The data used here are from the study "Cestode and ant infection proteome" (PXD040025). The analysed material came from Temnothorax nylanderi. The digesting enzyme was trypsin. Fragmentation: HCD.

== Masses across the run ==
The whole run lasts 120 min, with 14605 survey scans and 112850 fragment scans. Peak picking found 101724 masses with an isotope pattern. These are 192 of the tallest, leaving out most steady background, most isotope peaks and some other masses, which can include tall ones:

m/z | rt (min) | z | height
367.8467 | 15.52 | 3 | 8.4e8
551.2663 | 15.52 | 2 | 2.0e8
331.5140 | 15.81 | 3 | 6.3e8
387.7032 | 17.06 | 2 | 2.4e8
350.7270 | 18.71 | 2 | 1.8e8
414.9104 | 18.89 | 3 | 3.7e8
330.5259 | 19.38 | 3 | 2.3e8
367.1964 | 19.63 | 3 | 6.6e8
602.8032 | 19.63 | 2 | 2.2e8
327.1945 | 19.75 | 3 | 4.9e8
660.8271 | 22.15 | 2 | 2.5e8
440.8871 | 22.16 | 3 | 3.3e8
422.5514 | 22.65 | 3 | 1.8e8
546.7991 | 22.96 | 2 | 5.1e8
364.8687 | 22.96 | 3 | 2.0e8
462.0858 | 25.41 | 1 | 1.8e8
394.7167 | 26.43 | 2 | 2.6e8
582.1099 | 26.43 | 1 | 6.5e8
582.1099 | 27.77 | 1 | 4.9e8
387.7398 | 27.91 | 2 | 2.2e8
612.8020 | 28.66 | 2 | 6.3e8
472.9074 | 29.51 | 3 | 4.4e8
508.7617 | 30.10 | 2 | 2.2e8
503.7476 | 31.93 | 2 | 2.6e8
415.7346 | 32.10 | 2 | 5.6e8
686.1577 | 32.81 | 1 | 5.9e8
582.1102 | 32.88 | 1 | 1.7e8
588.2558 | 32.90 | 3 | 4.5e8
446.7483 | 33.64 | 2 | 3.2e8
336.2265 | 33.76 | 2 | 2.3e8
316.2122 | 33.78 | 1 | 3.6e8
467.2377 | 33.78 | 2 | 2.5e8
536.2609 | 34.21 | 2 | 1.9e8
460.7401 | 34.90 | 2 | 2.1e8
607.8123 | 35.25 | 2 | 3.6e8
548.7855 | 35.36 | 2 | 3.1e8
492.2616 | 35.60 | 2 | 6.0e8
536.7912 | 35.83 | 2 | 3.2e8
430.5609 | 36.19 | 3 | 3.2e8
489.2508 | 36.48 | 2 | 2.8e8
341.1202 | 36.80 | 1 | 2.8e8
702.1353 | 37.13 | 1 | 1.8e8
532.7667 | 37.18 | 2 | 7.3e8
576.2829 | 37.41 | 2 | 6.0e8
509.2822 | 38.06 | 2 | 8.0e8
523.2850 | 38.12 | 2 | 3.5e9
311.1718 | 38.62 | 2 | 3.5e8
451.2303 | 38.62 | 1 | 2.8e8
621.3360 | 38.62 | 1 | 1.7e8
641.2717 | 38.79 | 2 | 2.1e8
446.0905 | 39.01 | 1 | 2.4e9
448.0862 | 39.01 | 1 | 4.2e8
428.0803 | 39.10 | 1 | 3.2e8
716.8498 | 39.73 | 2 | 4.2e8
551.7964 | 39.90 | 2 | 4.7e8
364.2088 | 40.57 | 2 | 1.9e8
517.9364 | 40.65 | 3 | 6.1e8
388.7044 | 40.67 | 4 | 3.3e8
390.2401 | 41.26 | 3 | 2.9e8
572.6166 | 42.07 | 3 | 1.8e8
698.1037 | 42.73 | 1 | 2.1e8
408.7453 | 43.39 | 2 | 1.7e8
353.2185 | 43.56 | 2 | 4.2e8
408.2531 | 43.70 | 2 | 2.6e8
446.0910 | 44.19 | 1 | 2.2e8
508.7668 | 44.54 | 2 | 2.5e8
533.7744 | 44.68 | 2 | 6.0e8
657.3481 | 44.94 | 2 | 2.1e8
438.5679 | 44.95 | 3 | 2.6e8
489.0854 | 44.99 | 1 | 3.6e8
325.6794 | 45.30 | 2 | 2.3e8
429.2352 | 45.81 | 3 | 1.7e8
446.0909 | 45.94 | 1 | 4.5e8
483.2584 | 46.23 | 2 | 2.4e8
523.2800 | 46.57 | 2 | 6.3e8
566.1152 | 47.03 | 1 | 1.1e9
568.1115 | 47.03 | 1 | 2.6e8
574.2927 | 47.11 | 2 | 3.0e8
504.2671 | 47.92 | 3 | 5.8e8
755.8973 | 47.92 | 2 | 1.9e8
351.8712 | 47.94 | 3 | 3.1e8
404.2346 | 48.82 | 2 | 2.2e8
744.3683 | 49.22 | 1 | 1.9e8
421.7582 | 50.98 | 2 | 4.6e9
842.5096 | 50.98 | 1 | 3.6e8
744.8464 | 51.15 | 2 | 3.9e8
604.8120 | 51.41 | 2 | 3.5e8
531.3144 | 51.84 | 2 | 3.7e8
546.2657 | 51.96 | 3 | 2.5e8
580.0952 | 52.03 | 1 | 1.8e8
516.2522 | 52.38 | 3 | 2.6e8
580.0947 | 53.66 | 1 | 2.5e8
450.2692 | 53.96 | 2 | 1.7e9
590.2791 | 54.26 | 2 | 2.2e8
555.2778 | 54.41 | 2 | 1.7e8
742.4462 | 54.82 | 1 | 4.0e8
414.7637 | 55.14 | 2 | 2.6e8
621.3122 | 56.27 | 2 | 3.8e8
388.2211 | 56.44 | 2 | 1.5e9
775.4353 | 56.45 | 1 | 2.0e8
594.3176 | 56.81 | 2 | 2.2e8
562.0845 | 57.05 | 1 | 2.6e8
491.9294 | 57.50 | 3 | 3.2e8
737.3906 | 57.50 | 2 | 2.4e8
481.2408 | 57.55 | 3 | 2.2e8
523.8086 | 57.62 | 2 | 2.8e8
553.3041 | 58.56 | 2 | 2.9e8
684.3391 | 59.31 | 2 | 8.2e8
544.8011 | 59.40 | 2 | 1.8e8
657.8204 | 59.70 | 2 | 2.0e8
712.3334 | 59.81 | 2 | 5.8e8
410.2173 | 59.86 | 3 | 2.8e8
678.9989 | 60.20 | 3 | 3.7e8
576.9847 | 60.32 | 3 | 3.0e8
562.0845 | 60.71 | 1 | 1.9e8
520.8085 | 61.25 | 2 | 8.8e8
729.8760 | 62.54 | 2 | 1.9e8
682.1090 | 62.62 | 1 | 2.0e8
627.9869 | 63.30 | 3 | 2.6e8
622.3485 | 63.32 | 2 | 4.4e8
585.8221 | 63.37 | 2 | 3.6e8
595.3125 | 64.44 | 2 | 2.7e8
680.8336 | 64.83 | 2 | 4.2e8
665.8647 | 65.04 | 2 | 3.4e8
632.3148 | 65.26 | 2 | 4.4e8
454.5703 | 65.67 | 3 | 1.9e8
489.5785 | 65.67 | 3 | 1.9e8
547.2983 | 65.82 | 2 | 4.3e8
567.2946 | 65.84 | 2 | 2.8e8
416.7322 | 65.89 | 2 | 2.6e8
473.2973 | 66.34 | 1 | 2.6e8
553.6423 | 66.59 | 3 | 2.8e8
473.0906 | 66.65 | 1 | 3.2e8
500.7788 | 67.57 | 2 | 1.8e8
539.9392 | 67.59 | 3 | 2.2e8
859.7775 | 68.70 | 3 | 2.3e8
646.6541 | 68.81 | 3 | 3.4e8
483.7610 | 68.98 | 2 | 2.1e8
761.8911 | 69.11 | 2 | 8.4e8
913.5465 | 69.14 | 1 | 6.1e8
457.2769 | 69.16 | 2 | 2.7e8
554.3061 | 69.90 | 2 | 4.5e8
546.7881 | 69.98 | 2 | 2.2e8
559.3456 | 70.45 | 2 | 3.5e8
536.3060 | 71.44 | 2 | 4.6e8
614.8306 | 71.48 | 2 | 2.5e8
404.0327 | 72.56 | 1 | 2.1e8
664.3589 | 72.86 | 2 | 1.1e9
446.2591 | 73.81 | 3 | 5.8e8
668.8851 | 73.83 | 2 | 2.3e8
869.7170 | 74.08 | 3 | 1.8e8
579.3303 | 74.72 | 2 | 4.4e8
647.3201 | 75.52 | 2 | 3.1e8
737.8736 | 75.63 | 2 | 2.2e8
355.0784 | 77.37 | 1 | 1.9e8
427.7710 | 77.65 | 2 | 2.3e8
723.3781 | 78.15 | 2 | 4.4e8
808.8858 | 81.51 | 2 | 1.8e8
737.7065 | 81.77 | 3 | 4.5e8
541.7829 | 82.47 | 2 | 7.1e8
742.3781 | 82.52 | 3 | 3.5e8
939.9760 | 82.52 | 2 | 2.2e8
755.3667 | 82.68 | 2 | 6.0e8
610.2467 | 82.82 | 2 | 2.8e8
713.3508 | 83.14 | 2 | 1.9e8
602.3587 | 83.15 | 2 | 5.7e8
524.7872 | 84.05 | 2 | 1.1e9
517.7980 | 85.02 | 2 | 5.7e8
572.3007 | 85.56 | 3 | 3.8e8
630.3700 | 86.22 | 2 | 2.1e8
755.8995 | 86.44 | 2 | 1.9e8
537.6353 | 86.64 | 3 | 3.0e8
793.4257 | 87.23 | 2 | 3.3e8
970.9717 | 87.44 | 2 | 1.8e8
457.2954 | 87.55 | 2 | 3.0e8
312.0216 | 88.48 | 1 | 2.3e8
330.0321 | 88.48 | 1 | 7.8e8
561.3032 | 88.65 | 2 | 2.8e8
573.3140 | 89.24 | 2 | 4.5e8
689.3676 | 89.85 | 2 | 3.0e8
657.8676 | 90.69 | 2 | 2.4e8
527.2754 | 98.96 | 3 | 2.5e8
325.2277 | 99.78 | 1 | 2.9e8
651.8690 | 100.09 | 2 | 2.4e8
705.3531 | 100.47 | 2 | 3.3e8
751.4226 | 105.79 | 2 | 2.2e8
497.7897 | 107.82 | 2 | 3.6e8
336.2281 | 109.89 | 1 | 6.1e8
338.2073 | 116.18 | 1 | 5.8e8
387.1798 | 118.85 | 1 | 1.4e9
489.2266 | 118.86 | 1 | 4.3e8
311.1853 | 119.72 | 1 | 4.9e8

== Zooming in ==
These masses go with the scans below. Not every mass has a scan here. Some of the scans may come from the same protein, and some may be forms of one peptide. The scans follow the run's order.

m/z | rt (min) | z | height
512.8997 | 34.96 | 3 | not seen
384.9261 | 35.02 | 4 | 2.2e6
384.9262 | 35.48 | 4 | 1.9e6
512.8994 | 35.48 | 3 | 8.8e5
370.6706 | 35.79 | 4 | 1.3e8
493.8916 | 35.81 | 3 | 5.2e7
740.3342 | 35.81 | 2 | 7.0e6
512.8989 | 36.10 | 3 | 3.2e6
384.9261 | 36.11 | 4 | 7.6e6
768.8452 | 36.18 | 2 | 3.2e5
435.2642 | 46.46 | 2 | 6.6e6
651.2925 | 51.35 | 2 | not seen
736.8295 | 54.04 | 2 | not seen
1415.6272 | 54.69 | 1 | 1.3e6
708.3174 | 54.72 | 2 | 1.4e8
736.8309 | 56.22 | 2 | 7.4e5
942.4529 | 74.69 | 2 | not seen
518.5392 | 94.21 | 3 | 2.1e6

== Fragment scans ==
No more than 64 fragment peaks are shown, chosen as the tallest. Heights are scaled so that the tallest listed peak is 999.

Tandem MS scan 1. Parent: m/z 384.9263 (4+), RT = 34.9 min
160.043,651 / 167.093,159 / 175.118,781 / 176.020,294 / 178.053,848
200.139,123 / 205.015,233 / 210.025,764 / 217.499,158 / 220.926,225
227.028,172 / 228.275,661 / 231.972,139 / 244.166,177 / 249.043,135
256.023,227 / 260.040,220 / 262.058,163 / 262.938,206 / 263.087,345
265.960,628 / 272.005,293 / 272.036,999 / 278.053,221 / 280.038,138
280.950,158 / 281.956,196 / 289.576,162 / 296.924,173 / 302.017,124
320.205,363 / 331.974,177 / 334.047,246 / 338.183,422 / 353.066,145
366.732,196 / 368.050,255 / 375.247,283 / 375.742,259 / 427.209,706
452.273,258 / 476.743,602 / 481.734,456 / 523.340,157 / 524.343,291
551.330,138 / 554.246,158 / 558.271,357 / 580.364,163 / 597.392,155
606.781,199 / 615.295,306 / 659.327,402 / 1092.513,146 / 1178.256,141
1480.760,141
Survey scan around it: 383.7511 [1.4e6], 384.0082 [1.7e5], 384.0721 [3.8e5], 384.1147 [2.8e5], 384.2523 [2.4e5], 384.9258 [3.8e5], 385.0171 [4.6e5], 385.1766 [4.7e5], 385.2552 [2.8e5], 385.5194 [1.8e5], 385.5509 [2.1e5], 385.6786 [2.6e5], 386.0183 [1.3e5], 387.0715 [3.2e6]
Rank 1: C(cam)FNYVH(cam)PSHYR (0.75); or anything else (0.25)
Protein: Apolipophorins (DBV15_00558, A0A4S2KSG0, Temnothorax longispinosus), if the peptide is right
Marked peaks: 175.12 (y1) | 338.18 (y2) | 427.21 (y6²⁺) | 476.74 (y7²⁺) | 558.27 (y8²⁺) | 606.78 (y9-NH3²⁺) | 615.30 (y9²⁺) | 659.33 (y5)

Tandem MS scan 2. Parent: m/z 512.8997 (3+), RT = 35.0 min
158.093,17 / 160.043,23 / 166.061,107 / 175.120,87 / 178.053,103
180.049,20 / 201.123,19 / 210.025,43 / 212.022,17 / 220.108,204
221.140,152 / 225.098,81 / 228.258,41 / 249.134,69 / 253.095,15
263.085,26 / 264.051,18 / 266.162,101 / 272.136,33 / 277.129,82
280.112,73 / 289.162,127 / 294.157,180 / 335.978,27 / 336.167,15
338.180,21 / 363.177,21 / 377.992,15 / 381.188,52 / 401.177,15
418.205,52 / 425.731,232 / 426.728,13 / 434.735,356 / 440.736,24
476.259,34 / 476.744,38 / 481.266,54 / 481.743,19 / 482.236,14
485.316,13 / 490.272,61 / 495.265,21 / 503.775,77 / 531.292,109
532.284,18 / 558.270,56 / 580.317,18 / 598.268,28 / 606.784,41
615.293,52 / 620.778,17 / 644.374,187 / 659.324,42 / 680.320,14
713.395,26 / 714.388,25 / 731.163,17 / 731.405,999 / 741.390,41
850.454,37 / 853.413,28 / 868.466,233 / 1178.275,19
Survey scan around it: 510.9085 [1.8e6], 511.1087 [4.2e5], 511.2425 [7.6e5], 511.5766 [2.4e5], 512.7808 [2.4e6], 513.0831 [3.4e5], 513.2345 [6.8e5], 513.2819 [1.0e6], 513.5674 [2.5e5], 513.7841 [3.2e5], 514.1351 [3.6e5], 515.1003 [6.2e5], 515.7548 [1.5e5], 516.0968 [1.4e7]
Rank 1: C(cam)FNYVH(cam)PSHYR (0.40); or anything else (0.60)
Protein: Apolipophorins (DBV15_00558, A0A4S2KSG0, Temnothorax longispinosus), if the peptide is right
Marked peaks: 158.09 (y1-NH3) | 175.12 (y1) | 280.11 (a2) | 338.18 (y2) | 418.21 (y6-H2O²⁺) | 476.74 (y7²⁺) | 558.27 (y8²⁺) | 606.78 (y9-NH3²⁺) | 615.29 (y9²⁺) | 659.32 (y5) | 680.32 (y10-NH3²⁺) | 853.41 (y6)

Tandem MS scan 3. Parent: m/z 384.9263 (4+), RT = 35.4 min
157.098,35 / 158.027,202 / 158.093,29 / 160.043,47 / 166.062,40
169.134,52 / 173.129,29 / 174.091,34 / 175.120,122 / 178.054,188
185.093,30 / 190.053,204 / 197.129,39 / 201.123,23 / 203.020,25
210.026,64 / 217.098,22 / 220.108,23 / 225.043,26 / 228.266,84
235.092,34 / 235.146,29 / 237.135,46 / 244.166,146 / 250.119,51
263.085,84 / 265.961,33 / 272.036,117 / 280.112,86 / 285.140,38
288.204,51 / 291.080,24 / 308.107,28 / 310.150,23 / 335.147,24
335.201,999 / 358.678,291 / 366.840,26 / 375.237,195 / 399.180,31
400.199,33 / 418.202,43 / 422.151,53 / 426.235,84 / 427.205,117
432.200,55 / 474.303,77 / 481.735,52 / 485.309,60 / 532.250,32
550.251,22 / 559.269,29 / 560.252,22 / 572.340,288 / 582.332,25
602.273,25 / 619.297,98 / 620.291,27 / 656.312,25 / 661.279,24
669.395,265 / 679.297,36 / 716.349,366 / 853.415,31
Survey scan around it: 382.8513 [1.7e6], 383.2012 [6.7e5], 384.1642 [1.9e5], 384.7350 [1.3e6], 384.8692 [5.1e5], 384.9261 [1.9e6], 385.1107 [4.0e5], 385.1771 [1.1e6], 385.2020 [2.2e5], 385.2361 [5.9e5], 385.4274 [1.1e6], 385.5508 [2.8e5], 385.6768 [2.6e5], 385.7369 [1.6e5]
Rank 1: C(cam)FNYVHPSH(cam)YR (0.70); or anything else (0.30)
Protein: Apolipophorins (DBV15_00558, A0A4S2KSG0, Temnothorax longispinosus), if the peptide is right
Marked peaks: 158.09 (y1-NH3) | 175.12 (y1) | 280.11 (a2) | 285.14 (y6³⁺) | 308.11 (b2) | 310.15 (y4²⁺) | 358.68 (y5²⁺) | 400.20 (int(YVH)) | 418.20 (y6-H2O²⁺) | 422.15 (b3) | 427.21 (y6²⁺) | 602.27 (y4-NH3) | 619.30 (y4) | 716.35 (y5) | 853.42 (y6)

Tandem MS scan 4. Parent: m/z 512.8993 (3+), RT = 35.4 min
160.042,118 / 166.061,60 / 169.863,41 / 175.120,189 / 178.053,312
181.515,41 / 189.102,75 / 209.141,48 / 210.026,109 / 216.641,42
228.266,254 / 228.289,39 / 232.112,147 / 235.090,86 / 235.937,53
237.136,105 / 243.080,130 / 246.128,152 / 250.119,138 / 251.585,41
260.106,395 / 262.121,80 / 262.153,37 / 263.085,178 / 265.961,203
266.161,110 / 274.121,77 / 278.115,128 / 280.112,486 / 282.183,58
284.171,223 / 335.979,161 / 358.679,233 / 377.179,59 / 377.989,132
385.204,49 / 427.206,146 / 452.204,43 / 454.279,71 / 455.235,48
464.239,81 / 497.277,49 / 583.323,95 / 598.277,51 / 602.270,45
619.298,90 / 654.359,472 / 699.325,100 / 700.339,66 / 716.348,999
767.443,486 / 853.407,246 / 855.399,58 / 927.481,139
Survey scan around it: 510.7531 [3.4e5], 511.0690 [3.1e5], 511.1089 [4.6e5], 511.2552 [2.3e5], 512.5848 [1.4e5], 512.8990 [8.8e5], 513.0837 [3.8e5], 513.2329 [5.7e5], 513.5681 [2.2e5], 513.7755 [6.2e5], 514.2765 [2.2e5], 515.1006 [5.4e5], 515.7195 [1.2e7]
Rank 1: C(cam)FNYVHPSH(cam)YR (0.40); or anything else (0.60)
Protein: Apolipophorins (DBV15_00558, A0A4S2KSG0, Temnothorax longispinosus), if the peptide is right
Marked peaks: 175.12 (y1) | 280.11 (a2) | 358.68 (y5²⁺) | 377.18 (int(NYV)) | 427.21 (y6²⁺) | 602.27 (y4-NH3) | 619.30 (y4) | 699.33 (y5-NH3) | 716.35 (y5) | 853.41 (y6)

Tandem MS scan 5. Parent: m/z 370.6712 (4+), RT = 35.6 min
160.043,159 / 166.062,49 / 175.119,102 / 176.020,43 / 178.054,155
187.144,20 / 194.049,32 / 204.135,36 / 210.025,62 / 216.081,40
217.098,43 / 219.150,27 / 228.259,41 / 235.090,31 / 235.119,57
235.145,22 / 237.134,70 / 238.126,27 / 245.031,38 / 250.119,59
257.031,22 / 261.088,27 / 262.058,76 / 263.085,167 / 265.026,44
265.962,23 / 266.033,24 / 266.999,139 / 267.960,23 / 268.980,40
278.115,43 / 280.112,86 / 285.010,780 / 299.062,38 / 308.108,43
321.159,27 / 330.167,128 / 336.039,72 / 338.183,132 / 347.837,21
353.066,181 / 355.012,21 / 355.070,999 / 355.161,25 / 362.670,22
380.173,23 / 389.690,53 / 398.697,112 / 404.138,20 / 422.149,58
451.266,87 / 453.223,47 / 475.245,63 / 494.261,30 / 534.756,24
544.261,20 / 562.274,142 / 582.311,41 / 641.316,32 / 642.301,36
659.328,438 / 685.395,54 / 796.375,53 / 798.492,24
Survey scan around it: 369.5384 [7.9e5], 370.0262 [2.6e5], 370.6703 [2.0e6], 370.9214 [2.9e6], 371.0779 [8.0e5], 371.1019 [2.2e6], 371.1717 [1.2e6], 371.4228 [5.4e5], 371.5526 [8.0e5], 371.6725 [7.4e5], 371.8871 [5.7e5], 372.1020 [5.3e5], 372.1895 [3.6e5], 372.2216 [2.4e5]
Rank 1: C(cam)FNYVHPSHYR (0.99)
Protein: Apolipophorins (DBV15_00558, A0A4S2KSG0, Temnothorax longispinosus)
Marked peaks: 175.12 (y1) | 238.13 (y3²⁺) | 280.11 (a2) | 308.11 (b2) | 321.16 (y2-NH3) | 330.17 (y5²⁺) | 338.18 (y2) | 389.69 (y6-H2O²⁺) | 398.70 (y6²⁺) | 404.14 (b3-H2O) | 422.15 (b3) | 475.25 (y3) | 544.26 (y4-H2O) | 562.27 (y4) | 641.32 (y5-H2O) | 642.30 (y5-NH3) | 659.33 (y5)

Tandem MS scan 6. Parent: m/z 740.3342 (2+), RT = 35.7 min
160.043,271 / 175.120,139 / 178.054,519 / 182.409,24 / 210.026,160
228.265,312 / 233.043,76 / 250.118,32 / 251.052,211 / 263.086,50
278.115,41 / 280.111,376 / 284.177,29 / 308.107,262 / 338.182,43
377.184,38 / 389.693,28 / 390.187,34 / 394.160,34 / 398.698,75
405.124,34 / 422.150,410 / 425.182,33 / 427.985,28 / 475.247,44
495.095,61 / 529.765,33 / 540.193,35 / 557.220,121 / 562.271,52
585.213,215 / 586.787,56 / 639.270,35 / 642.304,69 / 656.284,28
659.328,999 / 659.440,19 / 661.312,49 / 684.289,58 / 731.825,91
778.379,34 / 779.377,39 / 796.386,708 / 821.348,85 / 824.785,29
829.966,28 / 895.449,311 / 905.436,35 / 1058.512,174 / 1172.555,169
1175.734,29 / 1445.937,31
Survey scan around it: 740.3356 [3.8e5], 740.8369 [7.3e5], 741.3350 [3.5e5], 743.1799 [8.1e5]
The same neutral mass as scan 5, at another charge and at about the same time. Shared peaks include that scan's b2, b3, y1, y2, y3, y4, y5 and y6²⁺.
Rank 1: C(cam)FNYVHPSHYR (0.99)
Protein: Apolipophorins (DBV15_00558, A0A4S2KSG0, Temnothorax longispinosus)
Marked peaks: 175.12 (y1) | 250.12 (int(NY-CO)) | 278.12 (int(NY)) | 280.11 (a2) | 308.11 (b2) | 338.18 (y2) | 377.18 (int(NYV)) | 389.69 (y6-H2O²⁺) | 390.19 (y6-NH3²⁺) | 394.16 (a3) | 398.70 (y6²⁺) | 405.12 (b3-NH3) | 422.15 (b3) | 425.18 (int(FNY)) | 475.25 (y3) | 529.77 (y8²⁺) | 557.22 (a4) | 562.27 (y4) | 585.21 (b4) | 586.79 (y9²⁺) | 642.30 (y5-NH3) | 656.28 (a5) | 659.33 (y5) | 684.29 (b5) | 731.83 (prec-NH3²⁺) | 778.38 (y6-H2O) | 796.39 (y6) | 821.35 (b6) | 895.45 (y7) | 1058.51 (y8) | 1172.56 (y9)

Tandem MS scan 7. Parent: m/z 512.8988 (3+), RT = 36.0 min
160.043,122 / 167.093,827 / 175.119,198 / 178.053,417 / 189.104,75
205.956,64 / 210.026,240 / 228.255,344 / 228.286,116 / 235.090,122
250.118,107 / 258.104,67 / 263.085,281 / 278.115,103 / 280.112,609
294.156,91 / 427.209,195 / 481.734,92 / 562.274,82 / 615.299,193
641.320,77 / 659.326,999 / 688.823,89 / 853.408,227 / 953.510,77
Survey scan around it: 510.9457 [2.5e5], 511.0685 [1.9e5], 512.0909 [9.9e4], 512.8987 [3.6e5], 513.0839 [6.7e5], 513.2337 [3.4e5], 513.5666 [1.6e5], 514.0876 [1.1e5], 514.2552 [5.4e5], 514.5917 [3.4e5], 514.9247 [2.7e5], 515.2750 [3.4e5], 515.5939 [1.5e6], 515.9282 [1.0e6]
Compared with scan 5, the neutral mass is about 57.02 Da heavier. Recurring here: scan 5's y1, y4 and y5. Moved by the same mass, divided by the ion's charge: scan 5's y6²⁺ to 427.21.
Rank 1: C(cam)FNYVH(cam)PSHYR (0.90)
Protein: Apolipophorins (DBV15_00558, A0A4S2KSG0, Temnothorax longispinosus)
Marked peaks: 175.12 (y1) | 250.12 (int(NY-CO)) | 278.12 (int(NY)) | 280.11 (a2) | 294.16 (int(VH(cam))) | 427.21 (y6²⁺) | 562.27 (y4) | 615.30 (y9²⁺) | 641.32 (y5-H2O) | 659.33 (y5) | 688.82 (y10²⁺) | 853.41 (y6)

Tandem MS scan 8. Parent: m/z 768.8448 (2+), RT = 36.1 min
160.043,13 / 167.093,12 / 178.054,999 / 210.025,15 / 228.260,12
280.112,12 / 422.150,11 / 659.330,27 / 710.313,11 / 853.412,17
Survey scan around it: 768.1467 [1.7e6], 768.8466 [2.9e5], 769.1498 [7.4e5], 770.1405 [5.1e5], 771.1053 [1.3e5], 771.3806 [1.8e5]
Rank 1: C(cam)FNYVH(cam)PSHYR (0.35); or anything else (0.65)
Protein: Apolipophorins (DBV15_00558, A0A4S2KSG0, Temnothorax longispinosus), if the peptide is right
Marked peaks: 280.11 (a2) | 422.15 (b3) | 659.33 (y5) | 853.41 (y6)

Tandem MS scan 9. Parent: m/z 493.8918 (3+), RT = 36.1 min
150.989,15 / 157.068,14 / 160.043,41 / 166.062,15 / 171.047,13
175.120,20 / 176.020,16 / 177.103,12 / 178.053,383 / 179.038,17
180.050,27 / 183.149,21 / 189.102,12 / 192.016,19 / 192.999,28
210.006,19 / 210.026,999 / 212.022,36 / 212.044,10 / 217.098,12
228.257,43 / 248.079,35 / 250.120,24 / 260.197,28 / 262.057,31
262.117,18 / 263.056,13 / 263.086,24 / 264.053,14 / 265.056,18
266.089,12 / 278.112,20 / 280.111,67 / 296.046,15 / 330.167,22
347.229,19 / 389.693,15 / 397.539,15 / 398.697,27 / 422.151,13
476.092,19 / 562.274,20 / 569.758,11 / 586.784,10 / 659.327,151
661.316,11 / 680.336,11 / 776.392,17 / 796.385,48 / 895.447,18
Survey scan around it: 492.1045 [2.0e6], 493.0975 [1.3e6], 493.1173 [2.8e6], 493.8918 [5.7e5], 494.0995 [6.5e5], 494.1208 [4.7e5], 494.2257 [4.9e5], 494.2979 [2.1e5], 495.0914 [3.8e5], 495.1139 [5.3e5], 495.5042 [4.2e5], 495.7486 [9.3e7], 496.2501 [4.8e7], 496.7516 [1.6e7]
The same neutral mass as scan 6, at another charge and at about the same time. Recurring here: that scan's b3, y1, y4, y5, y6, y6²⁺, y7 and y9²⁺.
Rank 1: C(cam)FNYVHPSHYR (0.99)
Protein: Apolipophorins (DBV15_00558, A0A4S2KSG0, Temnothorax longispinosus)
Marked peaks: 175.12 (y1) | 280.11 (a2) | 330.17 (y5²⁺) | 389.69 (y6-H2O²⁺) | 398.70 (y6²⁺) | 422.15 (b3) | 562.27 (y4) | 586.78 (y9²⁺) | 659.33 (y5) | 796.39 (y6) | 895.45 (y7)

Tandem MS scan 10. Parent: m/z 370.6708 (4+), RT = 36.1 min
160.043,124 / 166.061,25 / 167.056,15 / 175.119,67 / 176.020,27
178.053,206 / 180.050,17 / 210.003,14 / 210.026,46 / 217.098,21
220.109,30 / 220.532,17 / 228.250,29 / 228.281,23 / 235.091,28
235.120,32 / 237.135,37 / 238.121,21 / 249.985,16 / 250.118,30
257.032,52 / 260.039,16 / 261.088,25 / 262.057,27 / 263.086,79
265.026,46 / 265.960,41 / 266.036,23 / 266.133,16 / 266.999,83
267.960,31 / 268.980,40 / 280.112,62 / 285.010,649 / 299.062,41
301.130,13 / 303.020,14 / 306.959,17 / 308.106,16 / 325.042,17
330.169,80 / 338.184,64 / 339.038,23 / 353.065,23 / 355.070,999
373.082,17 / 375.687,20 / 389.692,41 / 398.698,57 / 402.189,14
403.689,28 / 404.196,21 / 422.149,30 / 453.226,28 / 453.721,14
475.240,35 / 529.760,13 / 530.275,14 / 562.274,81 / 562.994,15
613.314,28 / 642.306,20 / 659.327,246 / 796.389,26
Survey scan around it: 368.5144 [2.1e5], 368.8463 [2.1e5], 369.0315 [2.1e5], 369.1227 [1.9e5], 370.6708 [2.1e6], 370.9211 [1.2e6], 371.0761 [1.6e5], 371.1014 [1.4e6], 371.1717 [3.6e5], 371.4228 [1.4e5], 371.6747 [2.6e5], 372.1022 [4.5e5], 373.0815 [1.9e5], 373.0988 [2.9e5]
Same neutral mass as scan 6, in a different charge state and at about the same time. The peaks in common include that scan's y1, y2, y3, y4, y5, y6, y6²⁺ and y8²⁺.
Rank 1: C(cam)FNYVHPSHYR (0.99)
Protein: Apolipophorins (DBV15_00558, A0A4S2KSG0, Temnothorax longispinosus)
Marked peaks: 175.12 (y1) | 238.12 (y3²⁺) | 266.13 (y6³⁺) | 280.11 (a2) | 308.11 (b2) | 330.17 (y5²⁺) | 338.18 (y2) | 389.69 (y6-H2O²⁺) | 398.70 (y6²⁺) | 422.15 (b3) | 475.24 (y3) | 529.76 (y8²⁺) | 562.27 (y4) | 642.31 (y5-NH3) | 659.33 (y5) | 796.39 (y6)

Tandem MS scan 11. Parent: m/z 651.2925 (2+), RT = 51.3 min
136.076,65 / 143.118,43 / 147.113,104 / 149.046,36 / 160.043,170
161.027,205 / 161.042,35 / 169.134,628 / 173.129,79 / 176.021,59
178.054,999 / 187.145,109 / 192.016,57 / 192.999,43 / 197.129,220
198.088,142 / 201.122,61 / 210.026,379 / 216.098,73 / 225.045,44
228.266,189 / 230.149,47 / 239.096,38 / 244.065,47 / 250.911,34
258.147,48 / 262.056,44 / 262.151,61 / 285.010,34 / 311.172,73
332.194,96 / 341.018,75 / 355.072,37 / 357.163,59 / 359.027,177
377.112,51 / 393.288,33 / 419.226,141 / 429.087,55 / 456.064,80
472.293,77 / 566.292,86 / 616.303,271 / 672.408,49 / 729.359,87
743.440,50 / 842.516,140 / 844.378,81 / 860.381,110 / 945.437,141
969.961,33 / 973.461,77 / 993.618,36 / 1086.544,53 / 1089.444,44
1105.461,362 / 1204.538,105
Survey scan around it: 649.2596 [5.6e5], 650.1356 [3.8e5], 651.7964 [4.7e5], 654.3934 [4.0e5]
Rank 1: PVC(cam)TDYFSGQK (0.90)
Protein: Apolipophorins (DBV15_00558, A0A4S2KSG0, Temnothorax longispinosus)
Marked peaks: 136.08 (imm(Y)) | 147.11 (y1) | 169.13 (a2) | 197.13 (b2) | 258.15 (y2-NH3) | 332.19 (y3) | 357.16 (b3) | 377.11 (int(C(cam)TD)) | 419.23 (y4) | 566.29 (y5) | 729.36 (y6) | 844.38 (y7) | 945.44 (y8) | 1105.46 (y9) | 1204.54 (y10)

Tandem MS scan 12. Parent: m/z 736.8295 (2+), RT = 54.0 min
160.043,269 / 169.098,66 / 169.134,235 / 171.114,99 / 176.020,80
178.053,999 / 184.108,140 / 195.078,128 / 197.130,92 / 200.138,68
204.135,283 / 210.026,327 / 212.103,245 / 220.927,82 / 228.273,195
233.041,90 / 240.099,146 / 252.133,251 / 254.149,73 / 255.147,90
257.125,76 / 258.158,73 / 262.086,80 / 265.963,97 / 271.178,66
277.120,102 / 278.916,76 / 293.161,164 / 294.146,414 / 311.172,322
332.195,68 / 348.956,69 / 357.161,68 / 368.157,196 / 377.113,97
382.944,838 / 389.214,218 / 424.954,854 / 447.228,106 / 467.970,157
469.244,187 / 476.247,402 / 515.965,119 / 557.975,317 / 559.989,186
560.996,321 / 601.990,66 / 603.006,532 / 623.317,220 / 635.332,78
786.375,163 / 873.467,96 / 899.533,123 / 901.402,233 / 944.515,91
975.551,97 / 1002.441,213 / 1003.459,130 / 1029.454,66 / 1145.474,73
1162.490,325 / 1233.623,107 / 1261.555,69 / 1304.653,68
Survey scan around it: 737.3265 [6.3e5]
Rank 1: none found

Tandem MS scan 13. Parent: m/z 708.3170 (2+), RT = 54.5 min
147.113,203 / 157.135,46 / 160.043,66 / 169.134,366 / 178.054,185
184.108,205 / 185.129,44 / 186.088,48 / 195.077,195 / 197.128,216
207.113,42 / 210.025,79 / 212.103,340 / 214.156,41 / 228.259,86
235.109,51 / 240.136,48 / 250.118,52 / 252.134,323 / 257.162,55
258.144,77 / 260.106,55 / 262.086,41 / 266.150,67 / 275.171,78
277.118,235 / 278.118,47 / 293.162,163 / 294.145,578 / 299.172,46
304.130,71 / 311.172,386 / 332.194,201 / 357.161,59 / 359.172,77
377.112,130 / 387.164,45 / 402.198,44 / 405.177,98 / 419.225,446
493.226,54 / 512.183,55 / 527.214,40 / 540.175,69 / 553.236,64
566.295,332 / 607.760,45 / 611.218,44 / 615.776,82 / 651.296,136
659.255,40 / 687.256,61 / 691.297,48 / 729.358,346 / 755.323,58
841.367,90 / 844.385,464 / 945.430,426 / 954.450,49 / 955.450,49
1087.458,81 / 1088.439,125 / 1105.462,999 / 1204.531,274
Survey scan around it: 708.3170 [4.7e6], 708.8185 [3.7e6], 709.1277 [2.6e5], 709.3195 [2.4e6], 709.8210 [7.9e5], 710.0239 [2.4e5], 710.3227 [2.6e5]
Relative to scan 11, the neutral mass is about 114.05 Da heavier. Shared peaks include scan 11's y3, y4, y5, y6, y7, y8, y9 and y10. Shifted by that mass: scan 11's b2 to 311.17 (b3 here).
Rank 1: NPVC(cam)TDYFSGQK (0.99)
Protein: Apolipophorins (DBV15_00558, A0A4S2KSG0, Temnothorax longispinosus)
Marked peaks: 147.11 (y1) | 169.13 (int(PV-CO)) | 184.11 (a2) | 186.09 (int(GQ)) | 195.08 (b2-NH3) | 197.13 (int(PV)) | 207.11 (int(FS-CO)) | 212.10 (b2) | 235.11 (int(FS)) | 257.16 (y2-H2O) | 258.14 (y2-NH3) | 260.11 (int(VC(cam))) | 262.09 (int(C(cam)T)) | 275.17 (y2) | 293.16 (b3-H2O) | 294.15 (b3-NH3) | 311.17 (b3) | 332.19 (y3) | 357.16 (int(PVC(cam))) | 377.11 (int(C(cam)TD)) | 402.20 (y4-NH3) | 419.23 (y4) | 527.21 (int(TDYF)) | 540.18 (int(C(cam)TDY)) | 553.24 (y9²⁺) | 566.30 (y5) | 651.30 (y11²⁺) | 729.36 (y6) | 844.39 (y7) | 945.43 (y8) | 1087.46 (y9-H2O) | 1088.44 (y9-NH3) | 1105.46 (y9) | 1204.53 (y10)

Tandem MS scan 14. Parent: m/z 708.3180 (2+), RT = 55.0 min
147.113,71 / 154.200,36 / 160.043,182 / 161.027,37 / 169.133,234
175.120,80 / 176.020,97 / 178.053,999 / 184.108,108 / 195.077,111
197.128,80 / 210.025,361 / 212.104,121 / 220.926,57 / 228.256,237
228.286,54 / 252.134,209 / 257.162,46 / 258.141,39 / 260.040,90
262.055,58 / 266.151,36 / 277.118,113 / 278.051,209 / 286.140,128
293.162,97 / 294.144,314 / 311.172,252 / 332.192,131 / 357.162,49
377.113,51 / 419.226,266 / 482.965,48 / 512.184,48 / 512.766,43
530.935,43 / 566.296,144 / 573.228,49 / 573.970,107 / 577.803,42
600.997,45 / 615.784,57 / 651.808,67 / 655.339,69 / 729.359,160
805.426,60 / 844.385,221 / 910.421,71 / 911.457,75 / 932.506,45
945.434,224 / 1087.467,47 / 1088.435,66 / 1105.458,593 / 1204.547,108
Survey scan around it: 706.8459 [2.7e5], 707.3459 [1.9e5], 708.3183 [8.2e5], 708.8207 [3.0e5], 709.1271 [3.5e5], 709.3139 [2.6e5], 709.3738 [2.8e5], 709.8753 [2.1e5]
The same precursor as scan 13. Recurring here: that scan's y1, y3, y4, y5, y6, y7, y8 and y9.
Rank 1: NPVC(cam)TDYFSGQK (0.99)
Protein: Apolipophorins (DBV15_00558, A0A4S2KSG0, Temnothorax longispinosus)
Marked peaks: 147.11 (y1) | 169.13 (int(PV-CO)) | 184.11 (a2) | 195.08 (b2-NH3) | 197.13 (int(PV)) | 212.10 (b2) | 257.16 (y2-H2O) | 293.16 (b3-H2O) | 294.14 (b3-NH3) | 311.17 (b3) | 332.19 (y3) | 357.16 (int(PVC(cam))) | 377.11 (int(C(cam)TD)) | 419.23 (y4) | 566.30 (y5) | 729.36 (y6) | 844.39 (y7) | 945.43 (y8) | 1088.44 (y9-NH3) | 1105.46 (y9)

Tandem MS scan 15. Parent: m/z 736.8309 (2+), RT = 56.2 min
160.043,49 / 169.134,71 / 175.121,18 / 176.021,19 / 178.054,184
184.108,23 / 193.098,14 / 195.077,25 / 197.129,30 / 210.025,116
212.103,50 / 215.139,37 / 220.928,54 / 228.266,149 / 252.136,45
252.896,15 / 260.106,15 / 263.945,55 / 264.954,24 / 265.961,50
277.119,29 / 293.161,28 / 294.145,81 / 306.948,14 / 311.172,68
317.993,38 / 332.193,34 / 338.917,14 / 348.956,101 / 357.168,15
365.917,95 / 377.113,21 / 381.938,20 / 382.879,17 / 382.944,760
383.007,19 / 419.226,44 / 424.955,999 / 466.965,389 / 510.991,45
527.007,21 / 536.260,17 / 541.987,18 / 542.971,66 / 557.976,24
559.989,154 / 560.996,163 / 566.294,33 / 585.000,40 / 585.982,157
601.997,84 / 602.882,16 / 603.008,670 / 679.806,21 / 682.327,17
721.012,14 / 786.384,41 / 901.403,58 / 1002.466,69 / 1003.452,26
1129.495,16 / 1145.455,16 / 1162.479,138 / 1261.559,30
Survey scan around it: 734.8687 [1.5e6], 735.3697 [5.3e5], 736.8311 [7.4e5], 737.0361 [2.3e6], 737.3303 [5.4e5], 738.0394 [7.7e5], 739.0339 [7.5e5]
Rank 1: NPVC(cam)TD(cam)YFSGQK (0.25); or anything else (0.75)
Protein: Apolipophorins (DBV15_00558, A0A4S2KSG0, Temnothorax longispinosus), if the peptide is right
Marked peaks: 184.11 (a2) | 195.08 (b2-NH3) | 212.10 (b2) | 293.16 (b3-H2O) | 294.15 (b3-NH3) | 311.17 (b3) | 332.19 (y3) | 419.23 (y4) | 566.29 (y5) | 679.81 (y11²⁺) | 901.40 (y7) | 1145.46 (y9-NH3) | 1162.48 (y9) | 1261.56 (y10)

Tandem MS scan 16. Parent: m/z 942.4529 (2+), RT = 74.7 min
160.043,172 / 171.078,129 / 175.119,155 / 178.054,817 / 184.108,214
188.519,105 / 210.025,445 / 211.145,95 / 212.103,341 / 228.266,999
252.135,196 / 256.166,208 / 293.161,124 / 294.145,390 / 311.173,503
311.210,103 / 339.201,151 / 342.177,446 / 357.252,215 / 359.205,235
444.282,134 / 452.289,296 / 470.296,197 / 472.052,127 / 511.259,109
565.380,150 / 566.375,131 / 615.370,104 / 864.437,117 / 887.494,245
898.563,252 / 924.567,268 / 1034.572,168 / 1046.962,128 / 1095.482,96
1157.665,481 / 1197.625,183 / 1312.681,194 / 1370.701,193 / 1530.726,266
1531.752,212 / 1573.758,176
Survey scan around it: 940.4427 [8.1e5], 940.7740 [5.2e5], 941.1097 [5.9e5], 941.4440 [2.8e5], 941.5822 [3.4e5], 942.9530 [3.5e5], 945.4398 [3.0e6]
Rank 1: NPVC(cam)TDYFSGQK(carb)SPLK (0.40); or anything else (0.60)
Protein: Apolipophorins (DBV15_00558, A0A4S2KSG0, Temnothorax longispinosus), if the peptide is right
Marked peaks: 184.11 (a2) | 212.10 (b2) | 293.16 (b3-H2O) | 294.15 (b3-NH3) | 311.17 (b3) | 357.25 (y3) | 444.28 (y4) | 887.49 (y8) | 1034.57 (y9) | 1197.63 (y10) | 1573.76 (y13)

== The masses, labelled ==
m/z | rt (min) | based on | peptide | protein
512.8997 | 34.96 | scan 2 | C(cam)FNYVH(cam)PSHYR (only a guess) | Apolipophorins (A0A4S2KSG0), if the peptide is right
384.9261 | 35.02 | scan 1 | C(cam)FNYVH(cam)PSHYR (uncertain) | Apolipophorins (A0A4S2KSG0), if the peptide is right
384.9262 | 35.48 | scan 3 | C(cam)FNYVHPSH(cam)YR (uncertain) | Apolipophorins (A0A4S2KSG0), if the peptide is right
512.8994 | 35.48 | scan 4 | C(cam)FNYVHPSH(cam)YR (only a guess) | Apolipophorins (A0A4S2KSG0), if the peptide is right
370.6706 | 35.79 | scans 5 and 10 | C(cam)FNYVHPSHYR | Apolipophorins (A0A4S2KSG0)
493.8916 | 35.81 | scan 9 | C(cam)FNYVHPSHYR | Apolipophorins (A0A4S2KSG0)
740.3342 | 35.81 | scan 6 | C(cam)FNYVHPSHYR | Apolipophorins (A0A4S2KSG0)
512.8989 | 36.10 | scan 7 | C(cam)FNYVH(cam)PSHYR | Apolipophorins (A0A4S2KSG0)
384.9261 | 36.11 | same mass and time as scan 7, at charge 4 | C(cam)FNYVH(cam)PSHYR | Apolipophorins (A0A4S2KSG0)
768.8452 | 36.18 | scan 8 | C(cam)FNYVH(cam)PSHYR (only a guess) | Apolipophorins (A0A4S2KSG0), if the peptide is right
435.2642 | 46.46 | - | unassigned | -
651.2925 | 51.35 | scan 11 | PVC(cam)TDYFSGQK | Apolipophorins (A0A4S2KSG0)
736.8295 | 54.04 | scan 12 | unassigned | -
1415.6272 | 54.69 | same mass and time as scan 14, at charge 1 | NPVC(cam)TDYFSGQK | Apolipophorins (A0A4S2KSG0)
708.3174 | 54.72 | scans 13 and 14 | NPVC(cam)TDYFSGQK | Apolipophorins (A0A4S2KSG0)
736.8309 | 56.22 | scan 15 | NPVC(cam)TD(cam)YFSGQK (only a guess) | Apolipophorins (A0A4S2KSG0), if the peptide is right
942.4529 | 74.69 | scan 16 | NPVC(cam)TDYFSGQK(carb)SPLK (only a guess) | Apolipophorins (A0A4S2KSG0), if the peptide is right
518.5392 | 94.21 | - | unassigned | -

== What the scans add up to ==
- Scans 5, 6, 7, 9, 10, 11, 13 and 14: 3 peptides of Apolipophorins (DBV15_00558, A0A4S2KSG0, Temnothorax longispinosus). These scans cover residues 3040-3051 and 3057-3067 of its 3437 residues. Scans 1, 2, 3, 4, 8, 15 and 16 may belong here too.